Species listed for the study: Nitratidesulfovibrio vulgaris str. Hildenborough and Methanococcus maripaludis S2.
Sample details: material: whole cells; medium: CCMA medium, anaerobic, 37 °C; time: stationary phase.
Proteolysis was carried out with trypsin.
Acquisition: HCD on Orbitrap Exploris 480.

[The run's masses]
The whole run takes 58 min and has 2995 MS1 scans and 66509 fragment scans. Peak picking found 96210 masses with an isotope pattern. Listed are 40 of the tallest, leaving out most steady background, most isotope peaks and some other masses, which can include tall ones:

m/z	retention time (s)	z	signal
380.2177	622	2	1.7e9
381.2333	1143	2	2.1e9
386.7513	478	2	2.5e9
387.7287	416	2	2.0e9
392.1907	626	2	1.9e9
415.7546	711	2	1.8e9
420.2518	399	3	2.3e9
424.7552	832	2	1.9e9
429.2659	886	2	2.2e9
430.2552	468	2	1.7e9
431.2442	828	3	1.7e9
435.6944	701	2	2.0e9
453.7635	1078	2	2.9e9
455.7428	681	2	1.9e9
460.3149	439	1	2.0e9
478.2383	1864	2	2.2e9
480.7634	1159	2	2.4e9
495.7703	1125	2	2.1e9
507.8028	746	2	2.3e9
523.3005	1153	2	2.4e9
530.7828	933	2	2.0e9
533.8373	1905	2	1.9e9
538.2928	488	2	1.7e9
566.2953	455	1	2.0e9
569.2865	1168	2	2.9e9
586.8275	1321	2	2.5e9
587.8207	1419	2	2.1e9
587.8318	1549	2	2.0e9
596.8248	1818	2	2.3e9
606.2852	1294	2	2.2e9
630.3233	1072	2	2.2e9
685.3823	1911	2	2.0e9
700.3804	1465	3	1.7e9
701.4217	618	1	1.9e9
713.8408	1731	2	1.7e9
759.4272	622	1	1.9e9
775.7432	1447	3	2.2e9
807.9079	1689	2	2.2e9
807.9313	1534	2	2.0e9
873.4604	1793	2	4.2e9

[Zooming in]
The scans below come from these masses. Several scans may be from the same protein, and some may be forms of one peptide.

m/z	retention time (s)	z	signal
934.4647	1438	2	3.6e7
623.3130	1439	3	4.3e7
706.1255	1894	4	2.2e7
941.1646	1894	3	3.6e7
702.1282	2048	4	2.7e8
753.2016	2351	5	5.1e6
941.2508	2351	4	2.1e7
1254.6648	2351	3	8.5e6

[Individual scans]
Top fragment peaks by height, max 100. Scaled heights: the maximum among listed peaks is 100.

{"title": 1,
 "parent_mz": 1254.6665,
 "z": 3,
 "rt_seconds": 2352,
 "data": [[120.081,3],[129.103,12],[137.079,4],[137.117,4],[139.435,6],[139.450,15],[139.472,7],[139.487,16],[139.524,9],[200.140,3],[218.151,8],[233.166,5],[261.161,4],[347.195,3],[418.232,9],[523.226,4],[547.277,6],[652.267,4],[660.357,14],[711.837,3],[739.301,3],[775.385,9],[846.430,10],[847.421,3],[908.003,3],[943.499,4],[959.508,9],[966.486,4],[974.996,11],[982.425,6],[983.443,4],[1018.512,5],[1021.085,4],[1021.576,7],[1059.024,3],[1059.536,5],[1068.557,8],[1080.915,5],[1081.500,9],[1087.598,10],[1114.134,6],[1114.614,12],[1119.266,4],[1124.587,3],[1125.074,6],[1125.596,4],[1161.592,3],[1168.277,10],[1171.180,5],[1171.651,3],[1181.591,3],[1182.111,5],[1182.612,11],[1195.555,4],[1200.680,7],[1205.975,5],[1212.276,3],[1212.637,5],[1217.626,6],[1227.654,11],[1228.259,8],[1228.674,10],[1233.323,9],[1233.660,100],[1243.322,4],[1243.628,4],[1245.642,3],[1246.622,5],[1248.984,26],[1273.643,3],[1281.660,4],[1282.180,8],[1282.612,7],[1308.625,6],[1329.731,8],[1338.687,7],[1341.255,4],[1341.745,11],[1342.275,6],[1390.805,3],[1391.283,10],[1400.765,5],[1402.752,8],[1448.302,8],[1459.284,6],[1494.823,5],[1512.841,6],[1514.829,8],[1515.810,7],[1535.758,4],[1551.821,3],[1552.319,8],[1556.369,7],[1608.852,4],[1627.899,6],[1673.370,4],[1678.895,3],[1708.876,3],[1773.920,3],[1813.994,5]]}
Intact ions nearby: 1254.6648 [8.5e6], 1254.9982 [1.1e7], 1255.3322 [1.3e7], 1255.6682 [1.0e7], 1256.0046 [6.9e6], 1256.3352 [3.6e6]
Marked peaks: imm F (120.081), y1-H2O (129.103), y2-H2O (200.140), y2 (218.151), a2 (233.166), b2 (261.161), y3 (347.195), y4 (418.232), b4 (523.226), y5 (547.277), b5 (652.267), y6 (660.357), b12++ (711.837), b6 (739.301), y7 (775.385), y8 (846.430), y9 (959.508), b17-NH3++ (966.486), b17++ (974.996), b8 (982.425), b18++ (1018.512), y19++ (1021.085), b19-H2O++ (1059.024), b19-NH3++ (1059.536), b9 (1081.500), y10 (1087.598), y21++ (1114.134), b20++ (1124.587), b21++ (1181.591), b10 (1195.555), y11 (1200.680), prec-CH4SO+++ (1233.323), prec-NH3+++ (1248.984), b23++ (1281.660), b11 (1308.625), y12 (1329.731), y25++ (1341.255), y26++ (1390.805), y13 (1400.765), y27++ (1448.302), y14 (1514.829), b13 (1535.758), b28++ (1551.821), b28++ M+1 (1552.319), y15 (1627.899), y17 (1813.994)
Best match: FLM[Oxidation]DESKDVNINIGEKVSVLNAEIKLADIEAEAK
Posterior probability: 0.99
Competing matches: none
Protein: S-layer protein (slp, Q6M088, Methanococcus maripaludis)

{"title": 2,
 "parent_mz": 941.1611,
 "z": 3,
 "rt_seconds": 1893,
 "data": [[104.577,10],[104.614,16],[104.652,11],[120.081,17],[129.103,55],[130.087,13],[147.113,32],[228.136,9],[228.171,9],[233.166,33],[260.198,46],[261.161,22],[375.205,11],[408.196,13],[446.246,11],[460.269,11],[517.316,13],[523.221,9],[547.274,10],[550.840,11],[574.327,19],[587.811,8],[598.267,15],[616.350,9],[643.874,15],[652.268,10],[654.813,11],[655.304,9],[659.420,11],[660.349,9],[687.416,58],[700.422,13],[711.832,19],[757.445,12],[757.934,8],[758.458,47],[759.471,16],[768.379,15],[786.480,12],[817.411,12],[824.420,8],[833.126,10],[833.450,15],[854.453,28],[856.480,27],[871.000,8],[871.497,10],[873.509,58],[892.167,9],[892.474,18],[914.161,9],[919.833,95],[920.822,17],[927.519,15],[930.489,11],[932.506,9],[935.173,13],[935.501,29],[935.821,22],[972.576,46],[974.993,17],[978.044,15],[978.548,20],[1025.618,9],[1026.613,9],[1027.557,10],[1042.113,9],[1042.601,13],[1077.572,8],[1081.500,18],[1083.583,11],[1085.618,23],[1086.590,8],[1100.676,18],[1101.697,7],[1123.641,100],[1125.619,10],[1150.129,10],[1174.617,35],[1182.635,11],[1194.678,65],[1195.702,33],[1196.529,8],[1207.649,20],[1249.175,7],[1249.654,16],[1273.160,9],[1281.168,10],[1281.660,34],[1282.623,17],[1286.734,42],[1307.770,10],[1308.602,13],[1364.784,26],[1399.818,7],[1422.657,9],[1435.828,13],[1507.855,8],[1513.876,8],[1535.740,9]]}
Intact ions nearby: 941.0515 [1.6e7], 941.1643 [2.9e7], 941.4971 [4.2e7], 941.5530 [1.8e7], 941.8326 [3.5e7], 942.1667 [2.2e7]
Relative to scan 1, this peptide measures about 940.52 Da lighter. Recurring here: scan 1's b4, b5, b9, b11, b12++, b13, b17++ and b23++. Moved by the same mass, divided by the ion's charge: scan 1's y14 to 574.327 (y5 here), y19++ to 550.840 (y10++ here), y21++ to 643.874 (y12++ here), y25++ to 871.000 (y16++ here), y27++ to 978.044 (y18++ here).
Marked peaks: imm F (120.081), y1-H2O (129.103), y1-NH3 (130.087), y1 (147.113), NI internal (228.136), a2 (233.166), y2 (260.198), b2 (261.161), b3 (408.196), y4 (460.269), b4 (523.221), y10++ (550.840), y5 (574.327), b10++ (598.267), y12++ (643.874), b5 (652.268), b11++ (654.813), y6 (687.416), y13++ (700.422), b12++ (711.832), y14++ (757.445), b13++ (768.379), y7 (786.480), y23+++ (854.453), y8-NH3 (856.480), y16++ (871.000), y16++ M+1 (871.497), y8 (873.509), prec-CH4SO+++ (919.833), prec-H2O+++ (935.173), prec-NH3+++ (935.501), y9 (972.576), b17++ (974.993), y18++ (978.044), y18++ M+1 (978.548), y19++ (1042.113), b9 (1081.500), y20++ (1085.618), y10 (1100.676), y21++ (1150.129), y22++ (1207.649), y23-CH4SO++ (1249.175), b23-NH3++ (1273.160), y23++ (1281.168), b23++ (1281.660), y12 (1286.734), b11 (1308.602), y13 (1399.818), b12 (1422.657), y14 (1513.876), b13 (1535.740)
Best match: FLM[Oxidation]DESKDVNINIGEKVSVLNAEIK
Posterior probability: 0.99
Competing matches: none
Protein: S-layer protein (slp, Q6M088, Methanococcus maripaludis)
Looks chimeric with: VKFAAGIAPVAPVIGDDLK, charge 2, m/z 941.05; its peaks: b2 (228.171), b5 (517.316), y5 (547.274), b8 (758.458), y9 (927.519), b11 (1025.618), y11 (1123.641), y12 (1194.678), y13 (1307.770), y14 (1364.784), y15 (1435.828)

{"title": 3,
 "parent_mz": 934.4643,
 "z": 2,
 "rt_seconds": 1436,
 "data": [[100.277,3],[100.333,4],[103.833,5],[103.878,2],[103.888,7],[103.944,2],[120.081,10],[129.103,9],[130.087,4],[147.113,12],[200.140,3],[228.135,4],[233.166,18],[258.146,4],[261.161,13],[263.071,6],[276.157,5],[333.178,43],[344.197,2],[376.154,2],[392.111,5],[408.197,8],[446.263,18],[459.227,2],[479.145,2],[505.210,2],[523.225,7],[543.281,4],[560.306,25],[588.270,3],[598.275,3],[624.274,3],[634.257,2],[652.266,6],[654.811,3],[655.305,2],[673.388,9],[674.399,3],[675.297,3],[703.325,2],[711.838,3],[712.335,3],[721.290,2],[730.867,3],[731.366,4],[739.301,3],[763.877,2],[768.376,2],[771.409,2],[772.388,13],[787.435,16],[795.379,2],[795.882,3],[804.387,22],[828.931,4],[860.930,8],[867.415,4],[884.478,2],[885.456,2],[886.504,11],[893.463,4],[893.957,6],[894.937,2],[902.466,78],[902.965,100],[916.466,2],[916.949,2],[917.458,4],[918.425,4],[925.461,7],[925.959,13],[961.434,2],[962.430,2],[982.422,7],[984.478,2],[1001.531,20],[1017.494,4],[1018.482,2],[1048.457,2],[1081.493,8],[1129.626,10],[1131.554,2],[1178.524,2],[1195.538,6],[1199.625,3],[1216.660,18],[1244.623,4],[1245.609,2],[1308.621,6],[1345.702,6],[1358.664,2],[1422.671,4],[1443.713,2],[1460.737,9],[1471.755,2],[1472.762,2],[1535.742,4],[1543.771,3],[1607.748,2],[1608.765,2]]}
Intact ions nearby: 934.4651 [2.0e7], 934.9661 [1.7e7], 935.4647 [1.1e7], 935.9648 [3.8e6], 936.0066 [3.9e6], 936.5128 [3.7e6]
Relative to scan 2, this peptide measures about 953.55 Da lighter. The peaks in common include that scan's b10++, b11, b11++, b12, b12++, b13, b13++ and y1. Moved by the same mass, divided by the ion's charge: that scan's y12 to 333.178 (y3 here), y13 to 446.263 (y4 here), y22++ to 730.867 (y13++ here), y23++ to 804.387 (y14++ here).
Marked peaks: imm F (120.081), y1-H2O (129.103), y1-NH3 (130.087), y1 (147.113), NI-CO internal (200.140), NI internal (228.135), a2 (233.166), y2-H2O (258.146), b2 (261.161), M[Oxidation]D internal (263.071), y2 (276.157), y3 (333.178), b3-CH4SO (344.197), LM[Oxidation]D internal (376.154), M[Oxidation]DE internal (392.111), b3 (408.197), y4 (446.263), b4-CH4SO (459.227), M[Oxidation]DES internal (479.145), b4-H2O (505.210), b4 (523.225), y5-NH3 (543.281), y5 (560.306), b5-CH4SO (588.270), b10++ (598.275), a5 (624.274), b5-H2O (634.257), b5 (652.266), b11++ (654.811), y6 (673.388), b6-CH4SO (675.297), b12-NH3++ (703.325), b12++ (711.838), b12++ M+1 (712.335), b6-H2O (721.290), y13++ (730.867), y13++ M+1 (731.366), b6 (739.301), b13++ (768.376), y14-CH4SO++ (772.388), y7 (787.435), y14-H2O++ (795.379), y14-H2O++ M+1 (795.882), y14++ (804.387), y15-CH4SO++ (828.931), y15++ (860.930), y8 (886.504), prec-CH4SO++ (902.466), prec-CH4SO++ M+1 (902.965), b8-CH4SO (918.425), prec-H2O++ (925.461), prec-H2O++ M+1 (925.959), b8 (982.422), y9 (1001.531), b9-CH4SO (1017.494), b9 (1081.493), y10 (1129.626), b10 (1195.538), y11-NH3 (1199.625), y11 (1216.660), b11-CH4SO (1244.623), b11 (1308.621), y12 (1345.702), b12-CH4SO (1358.664), b12 (1422.671), y13-NH3 (1443.713), y13 (1460.737), b13-CH4SO (1471.755), b13-CH4SO M+1 (1472.762), b13 (1535.742), y14-CH4SO (1543.771)
Best match: FLM[Oxidation]DESKDVNINIGEK
Posterior probability: 0.99
Competing matches: none
Protein: S-layer protein (slp, Q6M088, Methanococcus maripaludis)

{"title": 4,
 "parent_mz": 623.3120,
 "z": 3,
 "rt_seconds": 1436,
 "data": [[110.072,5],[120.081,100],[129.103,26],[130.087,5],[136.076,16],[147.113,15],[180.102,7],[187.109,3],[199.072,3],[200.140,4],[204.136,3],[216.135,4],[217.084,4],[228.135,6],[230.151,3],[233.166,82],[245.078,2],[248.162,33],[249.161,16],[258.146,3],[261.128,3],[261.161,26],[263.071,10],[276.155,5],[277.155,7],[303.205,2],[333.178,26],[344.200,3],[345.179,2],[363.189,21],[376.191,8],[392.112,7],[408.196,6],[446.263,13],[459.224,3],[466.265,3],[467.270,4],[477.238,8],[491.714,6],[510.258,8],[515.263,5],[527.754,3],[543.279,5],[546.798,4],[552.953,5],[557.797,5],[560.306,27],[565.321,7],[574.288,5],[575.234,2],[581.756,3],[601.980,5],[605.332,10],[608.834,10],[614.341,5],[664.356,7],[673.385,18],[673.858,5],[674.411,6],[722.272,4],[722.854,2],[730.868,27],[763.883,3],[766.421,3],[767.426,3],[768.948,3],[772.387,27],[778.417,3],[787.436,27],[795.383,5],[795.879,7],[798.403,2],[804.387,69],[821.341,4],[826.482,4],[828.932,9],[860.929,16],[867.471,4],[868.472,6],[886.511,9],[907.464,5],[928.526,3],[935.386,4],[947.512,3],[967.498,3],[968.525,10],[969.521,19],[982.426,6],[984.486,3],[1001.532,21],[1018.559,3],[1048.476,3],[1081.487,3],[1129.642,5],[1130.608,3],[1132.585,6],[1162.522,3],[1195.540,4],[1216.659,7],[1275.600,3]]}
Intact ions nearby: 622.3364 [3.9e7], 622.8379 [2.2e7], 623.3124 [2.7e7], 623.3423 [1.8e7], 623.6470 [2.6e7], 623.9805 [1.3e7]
The same neutral mass as scan 3, in a different charge state and at about the same time. Recurring here: that scan's y6, y7, y8, y9, y11, y13++, y14++ and y15++.
Marked peaks: imm F (120.081), y1-H2O (129.103), y1-NH3 (130.087), y1 (147.113), ES-H2O internal (199.072), NI-CO internal (200.140), SK internal (216.135), ES internal (217.084), NI internal (228.135), a2 (233.166), DE internal (245.078), y2-H2O (258.146), LM[Oxidation] internal (261.128), b2 (261.161), M[Oxidation]D internal (263.071), y2 (276.155), y3 (333.178), b3-CH4SO (344.200), ESK internal (345.179), M[Oxidation]DE internal (392.112), b3 (408.196), y4 (446.263), b4-CH4SO (459.224), b8++ (491.714), y5-NH3 (543.279), y5 (560.306), y10++ (565.321), y15+++ (574.288), prec-CH4SO+++ (601.980), y11++ (608.834), y12-H2O++ (664.356), y6 (673.385), y13++ (730.868), y14-CH4SO++ (772.387), y7 (787.436), y14-H2O++ (795.383), y14-NH3++ (795.879), y14++ (804.387), y15-CH4SO++ (828.932), y15++ (860.929), y8 (886.511), b8 (982.426), y9 (1001.532), b9 (1081.487), b10 (1195.540), y11 (1216.659)
Best match: FLM[Oxidation]DESKDVNINIGEK
Posterior probability: 0.99
Competing matches: none
Protein: S-layer protein (slp, Q6M088, Methanococcus maripaludis)

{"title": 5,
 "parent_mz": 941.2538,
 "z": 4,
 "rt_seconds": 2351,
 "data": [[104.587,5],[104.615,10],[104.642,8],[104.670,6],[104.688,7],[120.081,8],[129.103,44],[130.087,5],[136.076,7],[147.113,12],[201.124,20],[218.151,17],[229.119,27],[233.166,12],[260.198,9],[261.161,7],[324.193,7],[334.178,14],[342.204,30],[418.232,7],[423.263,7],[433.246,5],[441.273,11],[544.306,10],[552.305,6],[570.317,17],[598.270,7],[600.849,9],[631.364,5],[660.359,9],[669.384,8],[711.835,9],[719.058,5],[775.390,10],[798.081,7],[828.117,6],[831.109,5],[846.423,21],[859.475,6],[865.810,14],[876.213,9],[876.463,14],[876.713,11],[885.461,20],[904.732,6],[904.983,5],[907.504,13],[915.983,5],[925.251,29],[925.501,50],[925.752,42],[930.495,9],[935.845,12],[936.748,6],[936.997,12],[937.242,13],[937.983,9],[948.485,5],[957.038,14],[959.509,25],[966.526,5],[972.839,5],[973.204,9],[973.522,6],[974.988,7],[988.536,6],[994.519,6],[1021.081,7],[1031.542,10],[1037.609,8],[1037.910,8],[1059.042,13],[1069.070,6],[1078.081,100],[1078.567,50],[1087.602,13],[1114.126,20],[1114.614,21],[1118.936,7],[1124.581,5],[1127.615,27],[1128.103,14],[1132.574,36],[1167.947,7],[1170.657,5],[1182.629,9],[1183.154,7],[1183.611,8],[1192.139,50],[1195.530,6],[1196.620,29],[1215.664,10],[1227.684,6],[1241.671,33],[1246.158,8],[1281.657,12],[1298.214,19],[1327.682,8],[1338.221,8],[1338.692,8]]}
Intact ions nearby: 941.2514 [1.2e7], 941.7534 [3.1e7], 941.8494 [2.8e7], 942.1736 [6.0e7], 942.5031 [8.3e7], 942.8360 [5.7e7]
The same neutral mass as scan 1, at another charge and at about the same time. The peaks in common include that scan's y4, y6, y7, y8, y9, y10, y19++ and y21++.
Marked peaks: imm F (120.081), y1-H2O (129.103), y1-NH3 (130.087), y1 (147.113), y2-NH3 (201.124), y2 (218.151), a2 (233.166), b2 (261.161), y4 (418.232), y10++ (544.306), b10++ (598.270), y11++ (600.849), y6 (660.359), b12++ (711.835), y7 (775.390), y8 (846.423), y32++++ (876.213), y32++++ M+1 (876.463), y32++++ M+2 (876.713), y17++ (907.504), prec-CH4SO++++ (925.251), prec-CH4SO++++ M+1 (925.501), prec-CH4SO++++ M+2 (925.752), prec-H2O++++ (936.748), prec-NH3++++ (936.997), prec-NH3++++ M+1 (937.242), y18++ (957.038), y9 (959.509), b17++ (974.988), y19++ (1021.081), b19-H2O++ (1059.042), y10 (1087.602), y21++ (1114.126), y31+++ (1118.936), b20++ (1124.581), y32+++ (1167.947), y22++ (1170.657), b10 (1195.530), y23++ (1227.684), b23++ (1281.657)
Best match: FLM[Oxidation]DESKDVNINIGEKVSVLNAEIKLADIEAEAK
Posterior probability: 0.99
Competing matches: none
Protein: S-layer protein (slp, Q6M088, Methanococcus maripaludis)
Looks chimeric with: AVYVKFEISQELEEKTAEVVANAEK, charge 3, m/z 942.16; its peaks: b3 (334.178), b4 (433.246), y9 (930.495), y10 (1031.542)

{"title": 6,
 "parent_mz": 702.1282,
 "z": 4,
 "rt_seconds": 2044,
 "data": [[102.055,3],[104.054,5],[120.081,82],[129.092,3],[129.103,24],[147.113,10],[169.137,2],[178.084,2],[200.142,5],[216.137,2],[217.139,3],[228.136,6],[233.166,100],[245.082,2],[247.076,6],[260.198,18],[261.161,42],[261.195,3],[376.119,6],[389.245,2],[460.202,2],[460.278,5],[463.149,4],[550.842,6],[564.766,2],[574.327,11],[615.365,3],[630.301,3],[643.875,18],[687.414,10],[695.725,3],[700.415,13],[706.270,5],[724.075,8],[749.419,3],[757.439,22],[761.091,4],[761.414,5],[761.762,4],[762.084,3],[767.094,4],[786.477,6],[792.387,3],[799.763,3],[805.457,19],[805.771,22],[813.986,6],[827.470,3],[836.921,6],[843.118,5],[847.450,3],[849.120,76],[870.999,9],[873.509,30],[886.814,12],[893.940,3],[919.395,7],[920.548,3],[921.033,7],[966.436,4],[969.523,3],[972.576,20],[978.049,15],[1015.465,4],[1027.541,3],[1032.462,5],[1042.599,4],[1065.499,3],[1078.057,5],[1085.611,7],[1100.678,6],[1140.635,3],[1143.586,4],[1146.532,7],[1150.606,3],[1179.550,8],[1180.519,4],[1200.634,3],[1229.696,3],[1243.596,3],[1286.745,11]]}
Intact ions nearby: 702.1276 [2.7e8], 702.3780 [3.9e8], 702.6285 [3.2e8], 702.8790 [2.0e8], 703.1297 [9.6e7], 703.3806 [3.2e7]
Compared with scan 2, this peptide measures about 15.98 Da lighter. Recurring here: scan 2's y10++, y12, y12++, y13++, y14++, y16++, y18++ and y20++. Moved by the same mass, divided by the ion's charge: scan 2's b9 to 1065.499, y23+++ to 849.120.
Marked peaks: imm E (102.055), imm M (104.054), imm F (120.081), y1-H2O (129.103), y1 (147.113), NI-CO internal (200.142), SK internal (216.137), NI internal (228.136), a2 (233.166), MD internal (247.076), y2 (260.198), b2 (261.161), MDE internal (376.119), y3 (389.245), y4 (460.278), y10++ (550.842), y5 (574.327), y11++ (615.365), y12++ (643.875), y6 (687.414), y13++ (700.415), y20+++ (724.075), y14++ (757.439), y21+++ (767.094), y7 (786.477), y15-NH3++ (805.457), y15++ (813.986), y23+++ (849.120), y16++ (870.999), y8 (873.509), y24+++ (886.814), y17++ (920.548), b8 (966.436), y18-NH3++ (969.523), y9 (972.576), y18++ (978.049), b9 (1065.499), y20++ (1085.611), y10 (1100.678), b10 (1179.550), b22-NH3++ (1200.634), y11 (1229.696), y12 (1286.745)
Best match: FLMDESKDVNINIGEKVSVLNAEIK
Posterior probability: 0.99
Competing matches: none
Protein: S-layer protein (slp, Q6M088, Methanococcus maripaludis)

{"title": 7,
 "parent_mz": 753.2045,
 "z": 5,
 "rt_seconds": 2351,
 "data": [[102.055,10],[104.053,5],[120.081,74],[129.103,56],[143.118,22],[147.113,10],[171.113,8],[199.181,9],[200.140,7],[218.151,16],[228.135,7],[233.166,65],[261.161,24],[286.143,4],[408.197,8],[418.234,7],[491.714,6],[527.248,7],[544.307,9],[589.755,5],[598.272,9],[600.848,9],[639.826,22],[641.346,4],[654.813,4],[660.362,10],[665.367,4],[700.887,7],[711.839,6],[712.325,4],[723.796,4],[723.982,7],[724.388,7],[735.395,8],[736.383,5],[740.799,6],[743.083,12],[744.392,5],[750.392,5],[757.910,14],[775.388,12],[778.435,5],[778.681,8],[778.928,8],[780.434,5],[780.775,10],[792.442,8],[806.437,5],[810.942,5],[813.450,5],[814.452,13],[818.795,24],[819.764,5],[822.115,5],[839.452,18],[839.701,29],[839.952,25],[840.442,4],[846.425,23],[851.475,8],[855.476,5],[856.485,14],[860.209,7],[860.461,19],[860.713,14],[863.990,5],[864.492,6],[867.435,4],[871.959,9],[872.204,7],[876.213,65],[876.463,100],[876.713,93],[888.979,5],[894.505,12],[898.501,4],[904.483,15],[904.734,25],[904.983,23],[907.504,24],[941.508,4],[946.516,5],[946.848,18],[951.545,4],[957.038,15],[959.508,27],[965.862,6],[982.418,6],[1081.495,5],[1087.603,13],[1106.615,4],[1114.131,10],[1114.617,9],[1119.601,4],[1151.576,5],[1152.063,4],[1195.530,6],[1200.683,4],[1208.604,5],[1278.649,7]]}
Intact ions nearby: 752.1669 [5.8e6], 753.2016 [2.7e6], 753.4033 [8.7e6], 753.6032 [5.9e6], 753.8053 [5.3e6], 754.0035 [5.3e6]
Same neutral mass as scan 5, at another charge and at about the same time. Recurring here: that scan's y7, y8, y9, y10, y10++, y11++, y17++ and y18++.
Marked peaks: imm E (102.055), imm M (104.053), imm F (120.081), y1-H2O (129.103), IG-CO internal (143.118), y1 (147.113), IG internal (171.113), y2-H2O (200.140), y2 (218.151), NI internal (228.135), a2 (233.166), b2 (261.161), b3 (408.197), y4 (418.234), b8++ (491.714), y10++ (544.307), b10-NH3++ (589.755), b10++ (598.272), y11++ (600.848), b11++ (654.813), y6 (660.362), y12++ (665.367), y13++ (700.887), b12++ (711.839), y21+++ (743.083), y14++ (757.910), y7 (775.388), y22+++ (780.775), y15++ (814.452), y23+++ (818.795), y8 (846.425), y16-NH3++ (855.476), y24+++ (856.485), y16++ (863.990), y16++ M+1 (864.492), y25+++ (894.505), y17-H2O++ (898.501), y17++ (907.504), y9-H2O (941.508), y18++ (957.038), y9 (959.508), y27+++ (965.862), b8 (982.418), b9 (1081.495), y10 (1087.603), b10 (1195.530), y11 (1200.683), b22-NH3++ (1208.604)
Best match: FLM[Oxidation]DESKDVNINIGEKVSVLNAEIKLADIEAEAK
Posterior probability: 0.99
Competing matches: none
Protein: S-layer protein (slp, Q6M088, Methanococcus maripaludis)

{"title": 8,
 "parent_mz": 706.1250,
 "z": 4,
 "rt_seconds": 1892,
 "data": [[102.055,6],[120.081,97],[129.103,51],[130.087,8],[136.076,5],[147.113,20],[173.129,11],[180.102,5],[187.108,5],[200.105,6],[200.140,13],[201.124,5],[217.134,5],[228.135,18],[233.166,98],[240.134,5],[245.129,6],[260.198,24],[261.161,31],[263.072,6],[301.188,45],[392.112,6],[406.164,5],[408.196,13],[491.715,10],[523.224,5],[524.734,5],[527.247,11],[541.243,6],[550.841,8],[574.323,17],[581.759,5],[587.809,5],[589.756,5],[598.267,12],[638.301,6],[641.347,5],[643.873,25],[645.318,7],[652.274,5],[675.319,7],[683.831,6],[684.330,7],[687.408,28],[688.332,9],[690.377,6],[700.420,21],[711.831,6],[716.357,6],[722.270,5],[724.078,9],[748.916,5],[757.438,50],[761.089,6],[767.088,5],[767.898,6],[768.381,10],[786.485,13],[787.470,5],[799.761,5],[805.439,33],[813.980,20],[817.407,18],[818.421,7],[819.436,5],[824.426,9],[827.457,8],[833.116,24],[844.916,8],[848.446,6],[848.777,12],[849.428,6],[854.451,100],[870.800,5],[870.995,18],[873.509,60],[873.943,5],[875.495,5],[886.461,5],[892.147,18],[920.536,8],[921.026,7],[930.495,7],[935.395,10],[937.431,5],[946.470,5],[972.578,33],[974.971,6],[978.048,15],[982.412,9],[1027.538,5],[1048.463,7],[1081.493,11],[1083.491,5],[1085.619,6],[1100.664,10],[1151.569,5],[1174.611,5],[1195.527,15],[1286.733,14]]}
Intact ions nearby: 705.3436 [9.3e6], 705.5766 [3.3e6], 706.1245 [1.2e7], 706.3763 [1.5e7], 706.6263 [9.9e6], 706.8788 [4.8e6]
Same neutral mass as scan 2, in a different charge state and at about the same time. The peaks in common include that scan's y12, y12++, y13++, y14++, y16++, y18++, y20++ and y23+++.
Marked peaks: imm E (102.055), imm F (120.081), y1-H2O (129.103), y1-NH3 (130.087), y1 (147.113), VS internal (187.108), NI-CO internal (200.140), NI internal (228.135), a2 (233.166), y2 (260.198), b2 (261.161), M[Oxidation]D internal (263.072), M[Oxidation]DE internal (392.112), b3 (408.196), b8++ (491.715), b4 (523.224), b9++ (541.243), y10++ (550.841), y5 (574.323), b10-NH3++ (589.756), b10++ (598.267), y12++ (643.873), b5 (652.274), y6 (687.408), y13++ (700.420), b12++ (711.831), y20+++ (724.078), y14-NH3++ (748.916), y14++ (757.438), y21+++ (767.088), b13++ (768.381), y7 (786.485), y22+++ (805.439), y15++ (813.980), y23+++ (854.451), y16++ (870.995), y8 (873.509), y24+++ (892.147), y17++ (920.536), y9 (972.578), y18++ (978.048), b8 (982.412), b9 (1081.493), y20++ (1085.619), y10 (1100.664), b10 (1195.527), y12 (1286.733)
Best match: FLM[Oxidation]DESKDVNINIGEKVSVLNAEIK
Posterior probability: 0.99
Competing matches: none
Protein: S-layer protein (slp, Q6M088, Methanococcus maripaludis)

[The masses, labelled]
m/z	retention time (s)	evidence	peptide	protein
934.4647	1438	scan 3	FLM[Oxidation]DESKDVNINIGEK	slp
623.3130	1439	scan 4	FLM[Oxidation]DESKDVNINIGEK	slp
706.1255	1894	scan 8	FLM[Oxidation]DESKDVNINIGEKVSVLNAEIK	slp
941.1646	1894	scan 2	FLM[Oxidation]DESKDVNINIGEKVSVLNAEIK	slp
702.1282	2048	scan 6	FLMDESKDVNINIGEKVSVLNAEIK	slp
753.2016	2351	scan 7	FLM[Oxidation]DESKDVNINIGEKVSVLNAEIKLADIEAEAK	slp
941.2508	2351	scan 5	FLM[Oxidation]DESKDVNINIGEKVSVLNAEIKLADIEAEAK	slp
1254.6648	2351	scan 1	FLM[Oxidation]DESKDVNINIGEKVSVLNAEIKLADIEAEAK	slp

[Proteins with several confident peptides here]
- Scans 1, 2, 3, 4, 5, 6, 7 and 8: 3 peptides of S-layer protein (slp, Q6M088, Methanococcus maripaludis). These scans cover residues 452-485 of its 575 residues.